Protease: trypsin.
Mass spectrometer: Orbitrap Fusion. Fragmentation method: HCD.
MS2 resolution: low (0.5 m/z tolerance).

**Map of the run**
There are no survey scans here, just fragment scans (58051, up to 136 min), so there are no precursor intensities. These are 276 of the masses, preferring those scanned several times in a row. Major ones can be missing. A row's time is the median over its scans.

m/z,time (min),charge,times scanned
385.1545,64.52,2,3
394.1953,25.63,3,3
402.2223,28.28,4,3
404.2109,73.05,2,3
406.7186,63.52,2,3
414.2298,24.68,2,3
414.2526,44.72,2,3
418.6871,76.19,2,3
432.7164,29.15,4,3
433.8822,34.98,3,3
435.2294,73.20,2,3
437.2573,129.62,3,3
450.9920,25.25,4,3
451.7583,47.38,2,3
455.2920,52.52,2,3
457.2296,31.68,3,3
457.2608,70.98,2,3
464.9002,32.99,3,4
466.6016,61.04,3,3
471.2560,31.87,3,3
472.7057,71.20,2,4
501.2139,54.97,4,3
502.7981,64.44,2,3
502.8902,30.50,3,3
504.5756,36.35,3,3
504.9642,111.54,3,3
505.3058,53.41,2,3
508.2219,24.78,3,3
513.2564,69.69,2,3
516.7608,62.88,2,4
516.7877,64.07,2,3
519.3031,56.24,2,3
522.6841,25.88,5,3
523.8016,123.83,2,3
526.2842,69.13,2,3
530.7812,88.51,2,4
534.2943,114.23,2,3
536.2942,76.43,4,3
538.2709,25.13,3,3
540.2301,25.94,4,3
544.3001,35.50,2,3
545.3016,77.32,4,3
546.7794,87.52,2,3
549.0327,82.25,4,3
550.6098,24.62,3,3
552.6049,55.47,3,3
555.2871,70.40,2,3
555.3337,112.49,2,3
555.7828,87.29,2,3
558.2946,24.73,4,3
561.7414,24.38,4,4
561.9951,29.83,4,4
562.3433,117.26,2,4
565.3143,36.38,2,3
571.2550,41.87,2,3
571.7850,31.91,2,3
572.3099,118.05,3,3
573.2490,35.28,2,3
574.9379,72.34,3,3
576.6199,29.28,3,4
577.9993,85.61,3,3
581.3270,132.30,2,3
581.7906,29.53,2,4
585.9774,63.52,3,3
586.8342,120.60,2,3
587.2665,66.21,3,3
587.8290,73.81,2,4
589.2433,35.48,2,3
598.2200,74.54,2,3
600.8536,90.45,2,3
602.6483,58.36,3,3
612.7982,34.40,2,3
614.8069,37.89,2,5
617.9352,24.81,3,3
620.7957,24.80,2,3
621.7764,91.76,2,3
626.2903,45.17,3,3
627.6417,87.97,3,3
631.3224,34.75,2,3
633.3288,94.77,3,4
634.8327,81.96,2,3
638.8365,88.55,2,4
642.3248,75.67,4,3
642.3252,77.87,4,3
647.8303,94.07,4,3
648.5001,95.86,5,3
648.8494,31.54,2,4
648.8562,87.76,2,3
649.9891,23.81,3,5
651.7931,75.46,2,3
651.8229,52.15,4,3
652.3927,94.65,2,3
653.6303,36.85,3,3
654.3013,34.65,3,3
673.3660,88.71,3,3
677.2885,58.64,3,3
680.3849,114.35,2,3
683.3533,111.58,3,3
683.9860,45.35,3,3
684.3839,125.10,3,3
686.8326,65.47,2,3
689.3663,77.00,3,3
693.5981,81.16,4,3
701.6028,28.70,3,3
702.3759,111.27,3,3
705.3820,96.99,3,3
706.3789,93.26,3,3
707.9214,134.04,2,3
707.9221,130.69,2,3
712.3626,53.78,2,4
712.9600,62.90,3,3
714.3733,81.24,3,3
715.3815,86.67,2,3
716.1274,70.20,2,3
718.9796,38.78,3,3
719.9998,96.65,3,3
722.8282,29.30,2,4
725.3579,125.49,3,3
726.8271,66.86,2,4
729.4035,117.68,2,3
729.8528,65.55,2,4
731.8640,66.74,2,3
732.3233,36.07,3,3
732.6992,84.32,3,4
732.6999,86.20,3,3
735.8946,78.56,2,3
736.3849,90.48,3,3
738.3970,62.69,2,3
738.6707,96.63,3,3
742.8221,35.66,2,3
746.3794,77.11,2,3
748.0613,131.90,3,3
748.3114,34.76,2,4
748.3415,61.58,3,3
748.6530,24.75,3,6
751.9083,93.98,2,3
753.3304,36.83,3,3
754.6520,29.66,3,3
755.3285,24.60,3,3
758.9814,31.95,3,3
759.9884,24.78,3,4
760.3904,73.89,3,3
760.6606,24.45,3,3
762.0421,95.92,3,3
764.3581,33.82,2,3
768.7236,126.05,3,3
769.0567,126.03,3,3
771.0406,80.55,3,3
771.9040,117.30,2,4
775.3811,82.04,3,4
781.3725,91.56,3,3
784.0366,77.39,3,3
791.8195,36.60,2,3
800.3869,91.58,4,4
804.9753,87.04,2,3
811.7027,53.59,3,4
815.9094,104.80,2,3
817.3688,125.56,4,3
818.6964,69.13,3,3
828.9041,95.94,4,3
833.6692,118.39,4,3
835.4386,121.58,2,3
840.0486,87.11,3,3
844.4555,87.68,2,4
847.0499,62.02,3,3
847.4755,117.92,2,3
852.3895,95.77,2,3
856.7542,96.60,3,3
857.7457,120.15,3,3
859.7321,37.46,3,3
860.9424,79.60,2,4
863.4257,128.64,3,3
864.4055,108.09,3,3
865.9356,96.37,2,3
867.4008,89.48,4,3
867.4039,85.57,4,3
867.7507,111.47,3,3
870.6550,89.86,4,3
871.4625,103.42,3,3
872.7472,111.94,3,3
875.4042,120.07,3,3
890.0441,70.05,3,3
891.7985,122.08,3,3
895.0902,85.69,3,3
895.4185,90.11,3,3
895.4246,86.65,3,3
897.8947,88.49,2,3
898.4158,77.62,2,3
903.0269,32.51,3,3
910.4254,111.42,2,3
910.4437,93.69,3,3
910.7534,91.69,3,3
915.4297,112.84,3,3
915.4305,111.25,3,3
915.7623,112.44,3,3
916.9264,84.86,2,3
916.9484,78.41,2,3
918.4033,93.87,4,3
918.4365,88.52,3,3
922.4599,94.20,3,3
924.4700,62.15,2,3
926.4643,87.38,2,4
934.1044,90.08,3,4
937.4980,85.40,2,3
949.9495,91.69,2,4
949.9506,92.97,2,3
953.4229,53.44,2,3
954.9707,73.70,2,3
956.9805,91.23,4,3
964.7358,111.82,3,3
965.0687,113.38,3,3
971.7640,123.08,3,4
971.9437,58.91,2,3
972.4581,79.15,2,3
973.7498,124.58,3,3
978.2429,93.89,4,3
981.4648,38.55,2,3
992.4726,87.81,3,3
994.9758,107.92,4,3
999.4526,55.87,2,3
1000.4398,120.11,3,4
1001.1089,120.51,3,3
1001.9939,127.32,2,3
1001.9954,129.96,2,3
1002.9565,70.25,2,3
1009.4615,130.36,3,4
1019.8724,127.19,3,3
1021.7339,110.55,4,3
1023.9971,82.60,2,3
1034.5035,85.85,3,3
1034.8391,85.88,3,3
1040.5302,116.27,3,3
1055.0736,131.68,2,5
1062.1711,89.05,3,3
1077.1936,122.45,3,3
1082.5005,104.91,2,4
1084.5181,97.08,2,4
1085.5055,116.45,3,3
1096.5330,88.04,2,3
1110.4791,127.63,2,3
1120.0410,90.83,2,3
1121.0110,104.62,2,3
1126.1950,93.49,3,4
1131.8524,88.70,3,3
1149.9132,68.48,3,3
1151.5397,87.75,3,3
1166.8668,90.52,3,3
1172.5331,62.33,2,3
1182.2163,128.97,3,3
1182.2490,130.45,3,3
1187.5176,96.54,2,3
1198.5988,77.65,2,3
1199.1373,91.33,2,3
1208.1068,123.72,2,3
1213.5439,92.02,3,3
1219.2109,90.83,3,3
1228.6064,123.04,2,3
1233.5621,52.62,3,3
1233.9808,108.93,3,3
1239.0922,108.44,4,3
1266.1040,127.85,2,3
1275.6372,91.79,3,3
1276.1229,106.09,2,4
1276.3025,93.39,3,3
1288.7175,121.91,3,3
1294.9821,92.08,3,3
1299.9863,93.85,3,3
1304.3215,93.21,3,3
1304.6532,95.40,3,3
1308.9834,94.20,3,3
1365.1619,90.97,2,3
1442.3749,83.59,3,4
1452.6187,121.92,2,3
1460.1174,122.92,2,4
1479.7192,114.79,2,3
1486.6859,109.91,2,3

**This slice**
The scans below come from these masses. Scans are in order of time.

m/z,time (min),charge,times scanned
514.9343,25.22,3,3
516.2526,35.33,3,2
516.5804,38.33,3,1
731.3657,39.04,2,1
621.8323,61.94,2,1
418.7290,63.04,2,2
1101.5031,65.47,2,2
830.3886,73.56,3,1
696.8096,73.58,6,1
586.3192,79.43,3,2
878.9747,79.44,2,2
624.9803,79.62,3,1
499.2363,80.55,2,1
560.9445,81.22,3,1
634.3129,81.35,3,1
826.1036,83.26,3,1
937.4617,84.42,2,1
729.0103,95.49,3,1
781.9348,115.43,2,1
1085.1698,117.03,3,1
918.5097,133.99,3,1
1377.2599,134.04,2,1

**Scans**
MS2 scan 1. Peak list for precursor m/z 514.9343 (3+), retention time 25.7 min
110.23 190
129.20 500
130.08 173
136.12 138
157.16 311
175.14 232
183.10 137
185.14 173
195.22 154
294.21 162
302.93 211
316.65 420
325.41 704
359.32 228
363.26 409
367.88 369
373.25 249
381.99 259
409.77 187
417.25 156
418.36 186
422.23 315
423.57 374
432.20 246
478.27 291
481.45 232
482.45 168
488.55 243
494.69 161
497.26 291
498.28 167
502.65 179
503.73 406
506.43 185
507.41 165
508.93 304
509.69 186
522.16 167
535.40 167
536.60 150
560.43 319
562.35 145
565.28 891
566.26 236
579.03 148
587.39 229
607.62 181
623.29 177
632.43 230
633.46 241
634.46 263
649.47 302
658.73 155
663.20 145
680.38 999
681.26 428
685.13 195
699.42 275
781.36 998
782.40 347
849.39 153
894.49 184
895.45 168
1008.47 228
Call: KVGHLNLTDSDTSR - 0.99
Matched peaks: y1 = 175.14, y3 = 363.26, y4 = 478.27, y5 = 565.28, y6 = 680.38, y7 = 781.36, y8 = 894.49, y9 = 1008.47, b4 = 422.23, b5 = 535.40, b6 = 649.47, b6^2 = 325.41, b7^2 = 381.99, b8^2 = 432.20, b13^2 = 685.13, y1-18 = 157.16, b6-17 or b12-18^2 = 632.43, p-18^3 = 508.93, Imm-H = 110.23, y5 M+1 = 566.26, y6 M+1 = 681.26, y7 M+1 = 782.40

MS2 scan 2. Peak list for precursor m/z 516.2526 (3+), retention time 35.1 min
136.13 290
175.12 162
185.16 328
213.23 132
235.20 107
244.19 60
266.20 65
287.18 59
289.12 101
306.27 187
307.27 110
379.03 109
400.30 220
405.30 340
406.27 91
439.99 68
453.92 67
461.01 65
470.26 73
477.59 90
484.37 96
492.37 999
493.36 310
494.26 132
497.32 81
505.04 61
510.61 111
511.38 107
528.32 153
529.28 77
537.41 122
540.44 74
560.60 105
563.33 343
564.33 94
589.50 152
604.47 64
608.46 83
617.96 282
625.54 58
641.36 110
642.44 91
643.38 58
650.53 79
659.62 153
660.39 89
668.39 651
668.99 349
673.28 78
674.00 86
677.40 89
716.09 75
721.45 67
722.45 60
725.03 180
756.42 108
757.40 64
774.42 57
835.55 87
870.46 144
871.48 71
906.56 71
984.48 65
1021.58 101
Call: YVHQLDNNASVMR - 0.99
Matched peaks: y1 = 175.12, y2 = 306.27, y3 = 405.30, y4 = 492.37, y5 = 563.33, y6 = 677.40, y8 = 906.56, y8^2 = 453.92, b3 = 400.30, b5 = 641.36, b6 = 756.42, b6^2 = 379.03, b7 = 870.46, b8 = 984.48, y7-17 = 774.42, a2 = 235.20, b4 or b9^2 = 528.32, Imm-Y = 136.13, y3 M+1 = 406.27, y4 M+1 = 493.36, y5 M+1 = 564.33, b6 M+1 = 757.40, b7 M+1 = 871.48

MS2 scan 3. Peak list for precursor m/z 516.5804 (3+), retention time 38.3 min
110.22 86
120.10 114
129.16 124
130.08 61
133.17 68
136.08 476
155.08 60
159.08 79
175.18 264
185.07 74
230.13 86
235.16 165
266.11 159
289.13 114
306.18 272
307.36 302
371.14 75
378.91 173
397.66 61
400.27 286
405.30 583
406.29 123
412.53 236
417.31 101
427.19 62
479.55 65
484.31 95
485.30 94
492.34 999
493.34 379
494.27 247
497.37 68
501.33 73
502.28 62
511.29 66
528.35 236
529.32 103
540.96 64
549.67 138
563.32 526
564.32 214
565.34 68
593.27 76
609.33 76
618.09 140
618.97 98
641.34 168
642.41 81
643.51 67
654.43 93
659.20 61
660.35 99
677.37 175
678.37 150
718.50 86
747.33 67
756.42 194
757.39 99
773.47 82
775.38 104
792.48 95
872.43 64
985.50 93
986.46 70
Against scan 2, this peptide measures about 0.98 Da heavier. Recurring here: scan 2's b5, b6, b6^2, y1, y2, y3, y4 and y5.
Call: YVHQLDNN[Deamidated]ASVMR - 0.70; YVHQLDN[Deamidated]NASVMR - 0.25
Matched peaks for the first candidate: y1 = 175.18, y2 = 306.18, y3 = 405.30, y4 = 492.34, y5 = 563.32, y7 = 792.48, b3 = 400.27, b4 = 528.35, b5 = 641.34, b6 = 756.42, b6^2 = 378.91, b8 = 985.50, y6-18 = 660.35, y7-17 = 775.38, b8-18^2 = 484.31, a2 = 235.16, Imm-H = 110.22, Imm-Y = 136.08, y3 M+1 = 406.29, b4 M+1 = 529.32, y5 M+1 = 564.32, b5 M+1 = 642.41, b6 M+1 = 757.39, b8 M+1 = 986.46

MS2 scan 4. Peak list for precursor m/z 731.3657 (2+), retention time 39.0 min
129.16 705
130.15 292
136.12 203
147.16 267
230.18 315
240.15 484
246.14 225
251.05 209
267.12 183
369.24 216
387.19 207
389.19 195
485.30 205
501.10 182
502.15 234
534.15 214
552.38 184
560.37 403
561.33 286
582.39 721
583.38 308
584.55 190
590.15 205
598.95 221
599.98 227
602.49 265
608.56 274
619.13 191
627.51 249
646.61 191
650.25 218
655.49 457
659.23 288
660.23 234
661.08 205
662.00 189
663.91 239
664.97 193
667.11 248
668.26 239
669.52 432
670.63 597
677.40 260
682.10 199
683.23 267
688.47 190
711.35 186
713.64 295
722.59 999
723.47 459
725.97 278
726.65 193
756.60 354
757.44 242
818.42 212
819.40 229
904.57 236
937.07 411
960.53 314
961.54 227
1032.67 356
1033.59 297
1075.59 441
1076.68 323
Call: EKEN[Deamidated]GFSSPPQIK - 0.98
Matched peaks: y1 = 147.16, y5 = 582.39, y6 = 669.52, y7 = 756.60, y9 = 960.53, y10 = 1075.59, y12^2 = 667.11, b3 = 387.19, b4 = 502.15, y1-18 = 129.16, b2-18 = 240.15, b3-18 = 369.24, a2 = 230.18, y4 or b4-17 = 485.30, p-18^2 = 722.59, y5 M+1 = 583.38, y9 M+1 = 961.54, y10 M+1 = 1076.68

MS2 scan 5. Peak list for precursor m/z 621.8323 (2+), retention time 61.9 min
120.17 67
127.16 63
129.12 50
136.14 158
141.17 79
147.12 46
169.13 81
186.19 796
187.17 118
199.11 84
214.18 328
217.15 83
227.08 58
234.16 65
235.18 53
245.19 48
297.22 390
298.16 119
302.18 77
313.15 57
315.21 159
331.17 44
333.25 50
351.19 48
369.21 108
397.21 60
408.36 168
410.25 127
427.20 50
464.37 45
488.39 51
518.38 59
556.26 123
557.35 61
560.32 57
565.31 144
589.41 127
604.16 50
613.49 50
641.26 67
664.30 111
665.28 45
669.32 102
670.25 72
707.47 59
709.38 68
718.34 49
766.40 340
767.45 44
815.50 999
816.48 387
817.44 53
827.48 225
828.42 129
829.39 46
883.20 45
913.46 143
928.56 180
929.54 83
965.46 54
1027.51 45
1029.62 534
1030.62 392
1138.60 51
Call: NVTLPEAEELK - 0.99
Matched peaks: y1 = 147.12, y4 = 518.38, y5 = 589.41, y6 = 718.34, y7 = 815.50, y7^2 = 408.36, y8 = 928.56, y9 = 1029.62, b2 = 214.18, b3 = 315.21, y1-18 = 129.12, b3-18 = 297.22, b4-18 = 410.25, b7-18 = 707.47, b9-18 = 965.46, a2 = 186.19, y7 M+1 = 816.48, y8 M+1 = 929.54, y9 M+1 = 1030.62

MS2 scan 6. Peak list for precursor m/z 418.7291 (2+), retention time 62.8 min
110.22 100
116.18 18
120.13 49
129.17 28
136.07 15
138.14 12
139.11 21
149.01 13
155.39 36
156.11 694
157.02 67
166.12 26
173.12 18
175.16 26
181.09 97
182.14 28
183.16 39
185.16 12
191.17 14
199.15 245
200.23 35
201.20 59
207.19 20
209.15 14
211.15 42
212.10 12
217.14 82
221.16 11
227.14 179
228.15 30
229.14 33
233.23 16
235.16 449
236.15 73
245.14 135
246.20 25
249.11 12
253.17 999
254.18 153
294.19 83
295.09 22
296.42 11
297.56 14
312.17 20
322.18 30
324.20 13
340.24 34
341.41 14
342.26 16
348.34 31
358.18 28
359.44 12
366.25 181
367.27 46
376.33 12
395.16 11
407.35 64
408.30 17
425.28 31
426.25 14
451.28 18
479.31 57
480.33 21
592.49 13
Call: EDLIIPH - 0.50; EDLILPH - 0.50
Matched peaks for the first candidate: y1 = 156.11, y2 = 253.17, y3 = 366.25, y4 = 479.31, b2 = 245.14, b3 = 358.18, y2-18 = 235.16, b2-18 = 227.14, b3-18 = 340.24, a2 = 217.14, Imm-H = 110.22, y3 M+1 = 367.27, y4 M+1 = 480.33

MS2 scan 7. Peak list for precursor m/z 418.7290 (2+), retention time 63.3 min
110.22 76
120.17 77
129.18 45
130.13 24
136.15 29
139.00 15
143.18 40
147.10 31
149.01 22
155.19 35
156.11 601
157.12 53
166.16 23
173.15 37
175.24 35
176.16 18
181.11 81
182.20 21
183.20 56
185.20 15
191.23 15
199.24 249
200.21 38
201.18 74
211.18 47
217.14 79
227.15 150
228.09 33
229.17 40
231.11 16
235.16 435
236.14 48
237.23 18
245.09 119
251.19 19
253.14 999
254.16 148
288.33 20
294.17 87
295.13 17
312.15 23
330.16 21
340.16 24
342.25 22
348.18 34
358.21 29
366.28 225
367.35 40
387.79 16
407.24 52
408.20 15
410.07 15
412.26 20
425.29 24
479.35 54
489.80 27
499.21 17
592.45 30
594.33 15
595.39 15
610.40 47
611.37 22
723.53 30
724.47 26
Call: EDLIIPH - 0.50; EDLILPH - 0.50
Matched peaks for the first candidate: y1 = 156.11, y2 = 253.14, y3 = 366.28, y4 = 479.35, y5 = 592.45, b2 = 245.09, b3 = 358.21, y2-18 = 235.16, y3-18 = 348.18, b2-18 = 227.15, b3-18 = 340.16, a2 = 217.14, a3 = 330.16, Imm-H = 110.22, y3 M+1 = 367.35

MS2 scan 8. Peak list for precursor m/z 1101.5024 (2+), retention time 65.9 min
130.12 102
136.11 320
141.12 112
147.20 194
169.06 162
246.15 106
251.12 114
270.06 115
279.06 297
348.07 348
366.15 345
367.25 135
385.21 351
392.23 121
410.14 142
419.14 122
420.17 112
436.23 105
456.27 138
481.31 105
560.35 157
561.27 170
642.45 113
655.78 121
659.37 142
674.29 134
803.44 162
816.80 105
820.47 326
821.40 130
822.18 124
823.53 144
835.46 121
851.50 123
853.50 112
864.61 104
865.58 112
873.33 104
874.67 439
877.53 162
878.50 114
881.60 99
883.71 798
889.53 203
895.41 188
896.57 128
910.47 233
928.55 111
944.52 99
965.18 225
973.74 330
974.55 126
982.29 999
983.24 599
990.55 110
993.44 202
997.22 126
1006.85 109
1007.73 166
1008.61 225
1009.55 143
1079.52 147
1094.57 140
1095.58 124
Call: not identified

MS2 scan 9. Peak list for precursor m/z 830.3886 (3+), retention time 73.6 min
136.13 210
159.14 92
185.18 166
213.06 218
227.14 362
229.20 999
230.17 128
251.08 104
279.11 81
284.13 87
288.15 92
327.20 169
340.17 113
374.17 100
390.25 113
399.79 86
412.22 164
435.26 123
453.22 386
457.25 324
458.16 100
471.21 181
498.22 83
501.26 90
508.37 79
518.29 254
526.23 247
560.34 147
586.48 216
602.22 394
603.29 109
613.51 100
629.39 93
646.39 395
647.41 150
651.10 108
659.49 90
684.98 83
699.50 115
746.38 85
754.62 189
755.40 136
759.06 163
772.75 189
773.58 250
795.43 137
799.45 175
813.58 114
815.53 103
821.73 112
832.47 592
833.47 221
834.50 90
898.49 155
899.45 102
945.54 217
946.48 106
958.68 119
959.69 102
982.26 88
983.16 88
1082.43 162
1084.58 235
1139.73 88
Call: PDNPYAHYTTTGPEIWQQTGGR - 0.90
Matched peaks: y4 = 390.25, y5 = 518.29, y6 = 646.39, y7 = 832.47, y8 = 945.54, y10^2 = 586.48, b2 = 213.06, b3 = 327.20, b7 = 795.43, y5-17 = 501.26, b13-18^2 = 699.50, a2 = 185.18, Imm-Y = 136.13, Imm-W = 159.14, y6 M+1 = 647.41, y7 M+1 = 833.47, y8 M+1 = 946.48

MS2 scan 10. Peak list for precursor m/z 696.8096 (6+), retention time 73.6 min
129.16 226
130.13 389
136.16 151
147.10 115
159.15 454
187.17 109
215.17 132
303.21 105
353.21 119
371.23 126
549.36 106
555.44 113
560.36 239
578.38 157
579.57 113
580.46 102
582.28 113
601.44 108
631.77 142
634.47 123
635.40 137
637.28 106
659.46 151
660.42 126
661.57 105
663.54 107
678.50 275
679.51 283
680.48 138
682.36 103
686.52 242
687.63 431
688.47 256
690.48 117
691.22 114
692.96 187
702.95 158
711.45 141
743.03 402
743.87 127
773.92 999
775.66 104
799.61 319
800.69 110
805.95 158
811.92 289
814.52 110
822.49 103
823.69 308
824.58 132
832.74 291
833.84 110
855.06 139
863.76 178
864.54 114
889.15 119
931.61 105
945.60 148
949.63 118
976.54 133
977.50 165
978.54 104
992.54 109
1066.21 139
Call: ELTVHHIDHDHTNNPEDGSNWELLCLYCHDHEHSK as its M+1 isotope - 0.85
Matched peaks: y1 = 147.10, y3 = 371.23, y5 = 637.28, y8 = 992.54, y9^2 = 578.38, y11^2 = 686.52, y12^2 = 743.03, y13^2 = 799.61, y20^3 = 805.95, b13^2 = 775.66, y1-18 = 129.16, y1-17 = 130.13, y3-18 = 353.21, a2 = 215.17, b8 or b16^2 = 945.60, Imm-Y = 136.16, Imm-W = 159.15

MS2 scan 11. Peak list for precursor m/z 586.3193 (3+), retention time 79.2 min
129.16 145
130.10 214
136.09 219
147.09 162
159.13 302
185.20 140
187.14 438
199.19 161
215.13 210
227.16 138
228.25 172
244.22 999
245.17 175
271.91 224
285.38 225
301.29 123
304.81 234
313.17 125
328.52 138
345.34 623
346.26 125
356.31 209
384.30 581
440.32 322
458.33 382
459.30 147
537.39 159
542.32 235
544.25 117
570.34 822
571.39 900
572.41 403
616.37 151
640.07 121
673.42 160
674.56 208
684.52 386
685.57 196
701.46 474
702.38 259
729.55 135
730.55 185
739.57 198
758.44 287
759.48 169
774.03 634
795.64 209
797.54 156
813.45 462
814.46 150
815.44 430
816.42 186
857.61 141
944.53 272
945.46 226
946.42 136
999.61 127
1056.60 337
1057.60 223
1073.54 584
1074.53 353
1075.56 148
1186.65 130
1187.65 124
Call: RQVWMGGEELILTPK - 0.99
Matched peaks: y1 = 147.09, y2 = 244.22, y3 = 345.34, y4 = 458.33, y5 = 571.39, y6 = 684.52, y7 = 813.45, y9 = 999.61, y10 = 1056.60, b3 = 384.30, b4 = 570.34, b5 = 701.46, b6 = 758.44, b7 = 815.44, b8 = 944.53, b9 = 1073.54, b9^2 = 537.39, b10 = 1186.65, y1-17 = 130.10, y2-17 = 227.16, y4-18 = 440.32, a3 = 356.31, a4 = 542.32, a5 = 673.42, a1 or y1-18 = 129.16, Imm-W = 159.13, y4 M+1 = 459.30, y5 M+1 = 572.41, y6 M+1 = 685.57, b5 M+1 = 702.38, b6 M+1 = 759.48, y7 M+1 = 814.46, b7 M+1 = 816.42, y10 M+1 = 1057.60, b9 M+1 = 1074.53

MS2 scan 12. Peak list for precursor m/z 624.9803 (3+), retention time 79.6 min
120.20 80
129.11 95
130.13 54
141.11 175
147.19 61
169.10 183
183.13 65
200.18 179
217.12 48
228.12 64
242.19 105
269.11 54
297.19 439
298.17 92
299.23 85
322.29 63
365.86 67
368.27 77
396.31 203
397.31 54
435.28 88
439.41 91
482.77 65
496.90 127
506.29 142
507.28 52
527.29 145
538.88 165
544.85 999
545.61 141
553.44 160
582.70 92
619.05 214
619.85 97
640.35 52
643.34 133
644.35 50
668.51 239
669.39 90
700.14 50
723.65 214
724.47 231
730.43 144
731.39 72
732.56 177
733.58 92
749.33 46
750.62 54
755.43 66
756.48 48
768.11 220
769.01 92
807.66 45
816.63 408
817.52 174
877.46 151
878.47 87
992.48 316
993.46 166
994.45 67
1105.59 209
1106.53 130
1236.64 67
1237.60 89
Call: AGLPAQVMIDFSHANSSK - 0.85; AGLAPQVMIDFSHANSSK - 0.15
Matched peaks for the first candidate: y1 = 147.19, y4 = 435.28, y5 = 506.29, y6 = 643.34, y7 = 730.43, y7^2 = 365.86, y8 = 877.46, y8^2 = 439.41, y9 = 992.48, y9^2 = 496.90, y10 = 1105.59, y10^2 = 553.44, y11 = 1236.64, y12^2 = 668.51, y13^2 = 732.56, y15^2 = 816.63, y15^3 = 544.85, y16^3 = 582.70, b2 = 129.11, b3 = 242.19, y2-17 = 217.12, y15-18^2 = 807.66, y14^2 or b15-18^2 = 768.11, Imm-F = 120.20, y5 M+1 = 507.28, y6 M+1 = 644.35, y7 M+1 = 731.39, y8 M+1 = 878.47, y9 M+1 = 993.46, y10 M+1 = 1106.53

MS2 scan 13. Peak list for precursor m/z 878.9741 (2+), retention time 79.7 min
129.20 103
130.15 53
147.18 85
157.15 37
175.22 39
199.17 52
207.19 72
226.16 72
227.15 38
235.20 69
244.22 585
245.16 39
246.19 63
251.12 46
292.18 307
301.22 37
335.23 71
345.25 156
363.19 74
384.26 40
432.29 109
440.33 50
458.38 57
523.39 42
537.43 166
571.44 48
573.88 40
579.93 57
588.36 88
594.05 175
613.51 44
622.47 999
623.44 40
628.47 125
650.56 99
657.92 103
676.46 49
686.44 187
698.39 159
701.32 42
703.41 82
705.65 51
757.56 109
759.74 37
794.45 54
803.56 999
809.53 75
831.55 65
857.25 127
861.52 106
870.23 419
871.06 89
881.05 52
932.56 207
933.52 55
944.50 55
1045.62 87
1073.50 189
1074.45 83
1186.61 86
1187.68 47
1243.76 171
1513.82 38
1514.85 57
The same neutral mass as scan 11, at another charge. Shared peaks include that scan's b9, b9^2, b10, y1, y2, y3, y4 and y5.
Call: RQVWMGGEELILTPK - 0.99
Matched peaks: y1 = 147.18, y2 = 244.22, y3 = 345.25, y4 = 458.38, y5 = 571.44, b3 = 384.26, b5 = 701.32, b8 = 944.50, b9 = 1073.50, b9^2 = 537.43, b10 = 1186.61, b10^2 = 594.05, b11^2 = 650.56, b13 = 1513.82, b13^2 = 757.56, y2-18 = 226.16, y4-18 = 440.33, a1 or y1-18 = 129.20, p-18^2 = 870.23, b9 M+1 = 1074.45

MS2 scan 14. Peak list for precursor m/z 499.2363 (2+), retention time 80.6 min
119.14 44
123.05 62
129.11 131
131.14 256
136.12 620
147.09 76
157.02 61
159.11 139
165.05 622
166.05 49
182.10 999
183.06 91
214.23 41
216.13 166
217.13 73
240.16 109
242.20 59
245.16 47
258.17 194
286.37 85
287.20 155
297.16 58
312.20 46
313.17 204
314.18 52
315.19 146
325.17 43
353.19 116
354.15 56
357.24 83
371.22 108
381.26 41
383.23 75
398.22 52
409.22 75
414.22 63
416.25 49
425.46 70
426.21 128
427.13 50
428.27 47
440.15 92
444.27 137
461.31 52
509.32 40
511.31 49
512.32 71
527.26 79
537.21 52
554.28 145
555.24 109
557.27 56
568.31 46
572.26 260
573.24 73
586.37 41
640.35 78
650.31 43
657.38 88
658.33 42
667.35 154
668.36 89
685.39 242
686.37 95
Call: SAGVEQLMY - 0.99
Matched peaks: y1 = 182.10, y2 = 313.17, y3 = 426.21, b2 = 159.11, b3 = 216.13, b4 = 315.19, b5 = 444.27, b6 = 572.26, b7 = 685.39, y1-17 = 165.05, b4-18 = 297.16, b7-18 = 667.35, a2 = 131.14, a4 = 287.20, a5 = 416.25, a7 = 657.38, y4 or b6-18 = 554.28, Imm-Y = 136.12, y3 M+1 = 427.13, b6 M+1 = 573.24, b7 M+1 = 686.37

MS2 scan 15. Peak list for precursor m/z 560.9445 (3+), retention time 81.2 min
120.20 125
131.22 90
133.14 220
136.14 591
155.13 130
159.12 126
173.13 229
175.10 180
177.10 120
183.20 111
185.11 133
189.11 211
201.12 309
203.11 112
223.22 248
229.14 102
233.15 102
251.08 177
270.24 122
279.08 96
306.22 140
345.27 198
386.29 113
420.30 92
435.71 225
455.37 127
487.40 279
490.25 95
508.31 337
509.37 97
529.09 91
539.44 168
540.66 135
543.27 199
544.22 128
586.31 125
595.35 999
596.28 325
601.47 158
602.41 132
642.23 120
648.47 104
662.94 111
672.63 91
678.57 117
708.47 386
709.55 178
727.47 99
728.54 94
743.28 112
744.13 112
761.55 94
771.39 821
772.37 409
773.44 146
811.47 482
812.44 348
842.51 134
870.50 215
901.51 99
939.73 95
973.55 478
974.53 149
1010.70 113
Call: LRPGDCEVCISYLGR - 0.90
Matched peaks: y1 = 175.10, y3 = 345.27, y3^2 = 173.13, y4 = 508.31, y5 = 595.35, y6 = 708.47, y7 = 811.47, b2 = 270.24, b5 = 539.44, b7 = 771.39, b7^2 = 386.29, b8 = 870.50, b8^2 = 435.71, b9 = 973.55, b9^2 = 487.40, Imm-Y = 136.14, y4 M+1 = 509.37, y5 M+1 = 596.28, y6 M+1 = 709.55, b7 M+1 = 772.37, b9 M+1 = 974.53

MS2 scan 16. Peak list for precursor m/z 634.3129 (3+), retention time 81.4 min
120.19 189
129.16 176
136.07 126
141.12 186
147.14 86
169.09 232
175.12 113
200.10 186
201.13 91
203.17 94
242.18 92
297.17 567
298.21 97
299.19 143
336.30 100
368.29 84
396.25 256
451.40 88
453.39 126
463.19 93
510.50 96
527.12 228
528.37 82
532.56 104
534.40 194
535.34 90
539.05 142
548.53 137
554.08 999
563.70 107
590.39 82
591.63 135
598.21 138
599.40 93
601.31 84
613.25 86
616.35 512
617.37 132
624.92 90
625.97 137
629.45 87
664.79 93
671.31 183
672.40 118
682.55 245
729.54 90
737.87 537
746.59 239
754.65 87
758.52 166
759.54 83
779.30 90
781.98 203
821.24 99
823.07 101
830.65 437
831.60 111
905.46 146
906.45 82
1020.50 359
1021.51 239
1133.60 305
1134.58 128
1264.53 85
Call: AGLPAQVMIDFSHANS[Formyl]SK - 0.45; AGLPAQVMIDFSHANSS[Formyl]K - 0.45
Matched peaks for the first candidate: y1 = 147.14, y3^2 = 175.12, y4 = 463.19, y5 = 534.40, y6 = 671.31, y6^2 = 336.30, y7 = 758.52, y8 = 905.46, y8^2 = 453.39, y9 = 1020.50, y10 = 1133.60, y11 = 1264.53, y12^2 = 682.55, y13^2 = 746.59, y14^2 = 781.98, y15^2 = 830.65, y15^3 = 554.08, b2 = 129.16, b3 = 242.18, Imm-F = 120.19, y5 M+1 = 535.34, y7 M+1 = 759.54, y8 M+1 = 906.45, y9 M+1 = 1021.51, y10 M+1 = 1134.58

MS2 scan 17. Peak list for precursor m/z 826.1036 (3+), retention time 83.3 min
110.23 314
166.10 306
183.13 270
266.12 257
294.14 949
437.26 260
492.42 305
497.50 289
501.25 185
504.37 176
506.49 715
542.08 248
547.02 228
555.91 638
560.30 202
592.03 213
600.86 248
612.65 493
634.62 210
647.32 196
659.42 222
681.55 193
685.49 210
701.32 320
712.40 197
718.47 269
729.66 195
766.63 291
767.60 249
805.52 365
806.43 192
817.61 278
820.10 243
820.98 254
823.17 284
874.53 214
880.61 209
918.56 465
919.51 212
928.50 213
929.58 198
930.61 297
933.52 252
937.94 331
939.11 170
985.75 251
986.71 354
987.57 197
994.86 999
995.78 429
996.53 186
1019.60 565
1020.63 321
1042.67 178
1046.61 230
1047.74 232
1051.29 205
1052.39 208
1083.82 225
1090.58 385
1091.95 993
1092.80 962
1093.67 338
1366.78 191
Call: [Formyl]-HQPLLEQHVLYATGTTGNLISR - 0.30
Matched peaks: y6 = 659.42, y9 = 918.56, y10 = 1019.60, y11 = 1090.58, y13 = 1366.78, y17^2 = 930.61, y20^2 = 1091.95, b1 = 166.10, b2 = 294.14, b4 = 504.37, b7 = 874.53, b8^2 = 506.49, b9^2 = 555.91, b10^2 = 612.65, b12^2 = 729.66, b17^2 = 937.94, b18^2 = 994.86, b19-18^2 = 1042.67, a2 = 266.12, p-18^3 = 820.10, Imm-H = 110.23, y9 M+1 = 919.51, y10 M+1 = 1020.63

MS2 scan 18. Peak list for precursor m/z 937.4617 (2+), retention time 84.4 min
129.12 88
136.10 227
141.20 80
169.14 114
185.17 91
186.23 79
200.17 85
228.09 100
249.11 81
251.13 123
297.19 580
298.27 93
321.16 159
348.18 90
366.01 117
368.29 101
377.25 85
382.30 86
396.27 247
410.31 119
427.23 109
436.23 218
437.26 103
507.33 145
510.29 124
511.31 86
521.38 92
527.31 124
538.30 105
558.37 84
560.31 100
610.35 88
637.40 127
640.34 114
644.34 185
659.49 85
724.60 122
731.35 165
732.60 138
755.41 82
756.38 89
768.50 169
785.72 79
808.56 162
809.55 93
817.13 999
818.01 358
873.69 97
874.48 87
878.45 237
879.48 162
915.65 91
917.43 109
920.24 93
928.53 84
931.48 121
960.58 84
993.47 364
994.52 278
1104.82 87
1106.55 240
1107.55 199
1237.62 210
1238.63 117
Call: AGLPAQVMIDFSHAN[Deamidated]SSK - 0.98
Matched peaks: y3 = 321.16, y4 = 436.23, y5 = 507.33, y6 = 644.34, y7 = 731.35, y8 = 878.45, y9 = 993.47, y10 = 1106.55, y11 = 1237.62, y15^2 = 817.13, y16^2 = 873.69, b2 = 129.12, b5 = 410.31, b6 = 538.30, b7 = 637.40, b6-17 = 521.38, a5 = 382.30, a6 = 510.29, b8 or y14^2 = 768.50, p-18^2 = 928.53, y8 M+1 = 879.48, y9 M+1 = 994.52, y10 M+1 = 1107.55, y11 M+1 = 1238.63

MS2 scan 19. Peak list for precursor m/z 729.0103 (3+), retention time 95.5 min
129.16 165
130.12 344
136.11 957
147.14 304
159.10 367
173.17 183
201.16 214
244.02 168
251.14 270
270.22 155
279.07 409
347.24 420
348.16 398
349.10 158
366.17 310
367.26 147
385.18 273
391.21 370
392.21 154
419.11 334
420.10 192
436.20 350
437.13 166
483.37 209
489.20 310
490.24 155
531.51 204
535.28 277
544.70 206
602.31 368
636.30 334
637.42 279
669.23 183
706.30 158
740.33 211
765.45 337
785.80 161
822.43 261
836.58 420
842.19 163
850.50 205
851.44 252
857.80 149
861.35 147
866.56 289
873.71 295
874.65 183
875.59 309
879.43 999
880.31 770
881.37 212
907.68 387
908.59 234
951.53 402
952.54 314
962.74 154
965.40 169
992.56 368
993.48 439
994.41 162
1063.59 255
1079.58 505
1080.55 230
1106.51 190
Call: GGEQNEDQLLQDAYLNSLR, carrying a sodium ion in place of a proton (+21.982 Da) at an undetermined site - 0.90
Matched peaks: y4 = 489.20, y5 = 602.31, y6 = 765.45, y7 = 836.58, y8 = 951.53, y9 = 1079.58, y13^2 = 785.80, y14^2 = 850.50, y15^2 = 907.68, b9 = 993.48, b10 = 1106.51, y2-18 = 270.22, Imm-Y = 136.11, b9 M+1 = 994.41, y9 M+1 = 1080.55

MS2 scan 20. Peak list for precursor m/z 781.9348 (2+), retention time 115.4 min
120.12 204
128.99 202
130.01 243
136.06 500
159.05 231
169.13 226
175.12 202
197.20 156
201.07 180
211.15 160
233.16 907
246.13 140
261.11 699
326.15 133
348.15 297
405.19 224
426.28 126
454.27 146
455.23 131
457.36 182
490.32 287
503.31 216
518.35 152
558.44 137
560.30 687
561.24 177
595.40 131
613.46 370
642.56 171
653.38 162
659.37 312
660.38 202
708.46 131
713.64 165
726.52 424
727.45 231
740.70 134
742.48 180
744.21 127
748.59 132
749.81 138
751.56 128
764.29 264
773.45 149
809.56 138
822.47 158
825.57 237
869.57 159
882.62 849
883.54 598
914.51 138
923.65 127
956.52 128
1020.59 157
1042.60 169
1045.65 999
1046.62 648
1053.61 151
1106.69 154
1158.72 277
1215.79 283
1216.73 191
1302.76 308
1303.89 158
Call: M[Oxidation]LSGLYGVLRPLDL - 0.99
Matched peaks: y4 = 457.36, y5 = 613.46, y6 = 726.52, y7 = 825.57, y8 = 882.62, y9 = 1045.65, y10 = 1158.72, y11 = 1215.79, y12 = 1302.76, b2 = 261.11, b3 = 348.15, b4 = 405.19, b5 = 518.35, b10 = 1106.69, y5-18 = 595.40, a1 = 120.12, a2 = 233.16, a5 = 490.32, a6 = 653.38, y6-18 or y13^2 = 708.46, Imm-Y = 136.06, y6 M+1 = 727.45, y8 M+1 = 883.54, y9 M+1 = 1046.62, y11 M+1 = 1216.73, y12 M+1 = 1303.89

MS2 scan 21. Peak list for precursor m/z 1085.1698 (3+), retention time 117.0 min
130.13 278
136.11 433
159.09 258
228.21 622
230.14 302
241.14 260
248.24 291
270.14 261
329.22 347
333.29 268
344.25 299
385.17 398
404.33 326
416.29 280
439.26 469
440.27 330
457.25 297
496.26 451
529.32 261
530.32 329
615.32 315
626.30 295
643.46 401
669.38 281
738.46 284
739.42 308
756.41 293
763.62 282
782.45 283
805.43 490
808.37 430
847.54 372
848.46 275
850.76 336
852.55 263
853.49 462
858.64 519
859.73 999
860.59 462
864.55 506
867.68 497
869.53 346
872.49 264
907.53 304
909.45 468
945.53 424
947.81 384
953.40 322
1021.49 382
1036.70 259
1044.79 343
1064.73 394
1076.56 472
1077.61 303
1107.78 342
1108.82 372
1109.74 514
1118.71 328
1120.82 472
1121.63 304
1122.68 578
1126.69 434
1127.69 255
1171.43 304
Call: unassigned

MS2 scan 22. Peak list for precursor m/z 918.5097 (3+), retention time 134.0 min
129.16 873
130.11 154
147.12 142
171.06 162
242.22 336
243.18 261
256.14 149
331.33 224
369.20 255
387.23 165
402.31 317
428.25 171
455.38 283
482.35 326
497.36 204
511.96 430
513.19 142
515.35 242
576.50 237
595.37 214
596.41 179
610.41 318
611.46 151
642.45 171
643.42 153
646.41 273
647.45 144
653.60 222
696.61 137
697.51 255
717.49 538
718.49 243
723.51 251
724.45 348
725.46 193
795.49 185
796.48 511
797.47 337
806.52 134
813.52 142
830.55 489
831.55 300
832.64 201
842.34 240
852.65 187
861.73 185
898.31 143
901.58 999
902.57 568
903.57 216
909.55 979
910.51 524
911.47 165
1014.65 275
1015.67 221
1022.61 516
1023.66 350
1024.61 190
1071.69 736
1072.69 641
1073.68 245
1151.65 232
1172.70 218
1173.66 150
Call: GEIKPGDVLIEATSGNTGIALAMIAALK - 0.99
Matched peaks: y1 = 147.12, y3 = 331.33, y4 = 402.31, y5 = 515.35, y6 = 646.41, y7 = 717.49, y8 = 830.55, y9 = 901.58, y10 = 1014.65, y11 = 1071.69, y12 = 1172.70, b4 = 428.25, b8 = 796.48, b9 = 909.55, b9^2 = 455.38, b10 = 1022.61, b10^2 = 511.96, b11 = 1151.65, b11^2 = 576.50, y1-18 = 129.16, y2-18 = 242.22, y8-17 = 813.52, y5-18 or a5 = 497.36, y6 M+1 = 647.45, y7 M+1 = 718.49, b8 M+1 = 797.47, y8 M+1 = 831.55, y9 M+1 = 902.57, b9 M+1 = 910.51, y10 M+1 = 1015.67, b10 M+1 = 1023.66, y12 M+1 = 1173.66

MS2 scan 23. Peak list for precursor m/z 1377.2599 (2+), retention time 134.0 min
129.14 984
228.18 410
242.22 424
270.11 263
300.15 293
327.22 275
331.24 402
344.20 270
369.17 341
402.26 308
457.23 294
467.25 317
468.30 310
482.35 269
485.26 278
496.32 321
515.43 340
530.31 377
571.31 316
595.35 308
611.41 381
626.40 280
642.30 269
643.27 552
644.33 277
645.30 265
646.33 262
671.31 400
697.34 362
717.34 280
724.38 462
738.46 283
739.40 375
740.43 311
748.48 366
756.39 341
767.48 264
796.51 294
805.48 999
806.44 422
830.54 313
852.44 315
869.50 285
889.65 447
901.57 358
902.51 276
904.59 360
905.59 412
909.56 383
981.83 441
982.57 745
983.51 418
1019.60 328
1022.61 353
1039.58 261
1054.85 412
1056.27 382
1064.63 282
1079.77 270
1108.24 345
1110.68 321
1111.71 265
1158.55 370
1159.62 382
The same neutral mass as scan 22, in a different charge state and at about the same time. Recurring here: that scan's b9, b10, y3, y4, y5, y7, y8 and y9.
Call: GEIKPGDVLIEATSGNTGIALAMIAALK - 0.85
Matched peaks: y3 = 331.24, y4 = 402.26, y5 = 515.43, y7 = 717.34, y8 = 830.54, y9 = 901.57, b3 = 300.15, b7 = 697.34, b8 = 796.51, b9 = 909.56, b10 = 1022.61, y1-18 = 129.14, y2-18 = 242.22

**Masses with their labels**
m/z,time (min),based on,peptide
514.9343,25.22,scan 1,KVGHLNLTDSDTSR
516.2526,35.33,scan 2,YVHQLDNNASVMR
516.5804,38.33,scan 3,YVHQLDNN[Deamidated]ASVMR (site uncertain)
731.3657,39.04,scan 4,EKEN[Deamidated]GFSSPPQIK
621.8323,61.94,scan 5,NVTLPEAEELK
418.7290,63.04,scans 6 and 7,EDLIIPH (I or L uncertain)
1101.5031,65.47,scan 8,not assigned
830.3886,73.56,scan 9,PDNPYAHYTTTGPEIWQQTGGR
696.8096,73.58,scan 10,ELTVHHIDHDHTNNPEDGSNWELLCLYCHDHEHSK as its M+1 isotope
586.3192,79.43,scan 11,RQVWMGGEELILTPK
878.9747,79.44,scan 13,RQVWMGGEELILTPK
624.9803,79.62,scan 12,AGLPAQVMIDFSHANSSK
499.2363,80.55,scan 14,SAGVEQLMY
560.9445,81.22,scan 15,LRPGDCEVCISYLGR
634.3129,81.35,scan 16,AGLPAQVMIDFSHANS[Formyl]SK (site uncertain)
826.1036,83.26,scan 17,[Formyl]-HQPLLEQHVLYATGTTGNLISR (only a guess)
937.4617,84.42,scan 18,AGLPAQVMIDFSHAN[Deamidated]SSK
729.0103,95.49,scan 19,"GGEQNEDQLLQDAYLNSLR and a sodium ion in place of a proton (+21.982 Da), position not fixed by the fragments"
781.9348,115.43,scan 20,M[Oxidation]LSGLYGVLRPLDL
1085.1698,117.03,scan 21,not assigned
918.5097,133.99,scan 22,GEIKPGDVLIEATSGNTGIALAMIAALK
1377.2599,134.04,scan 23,GEIKPGDVLIEATSGNTGIALAMIAALK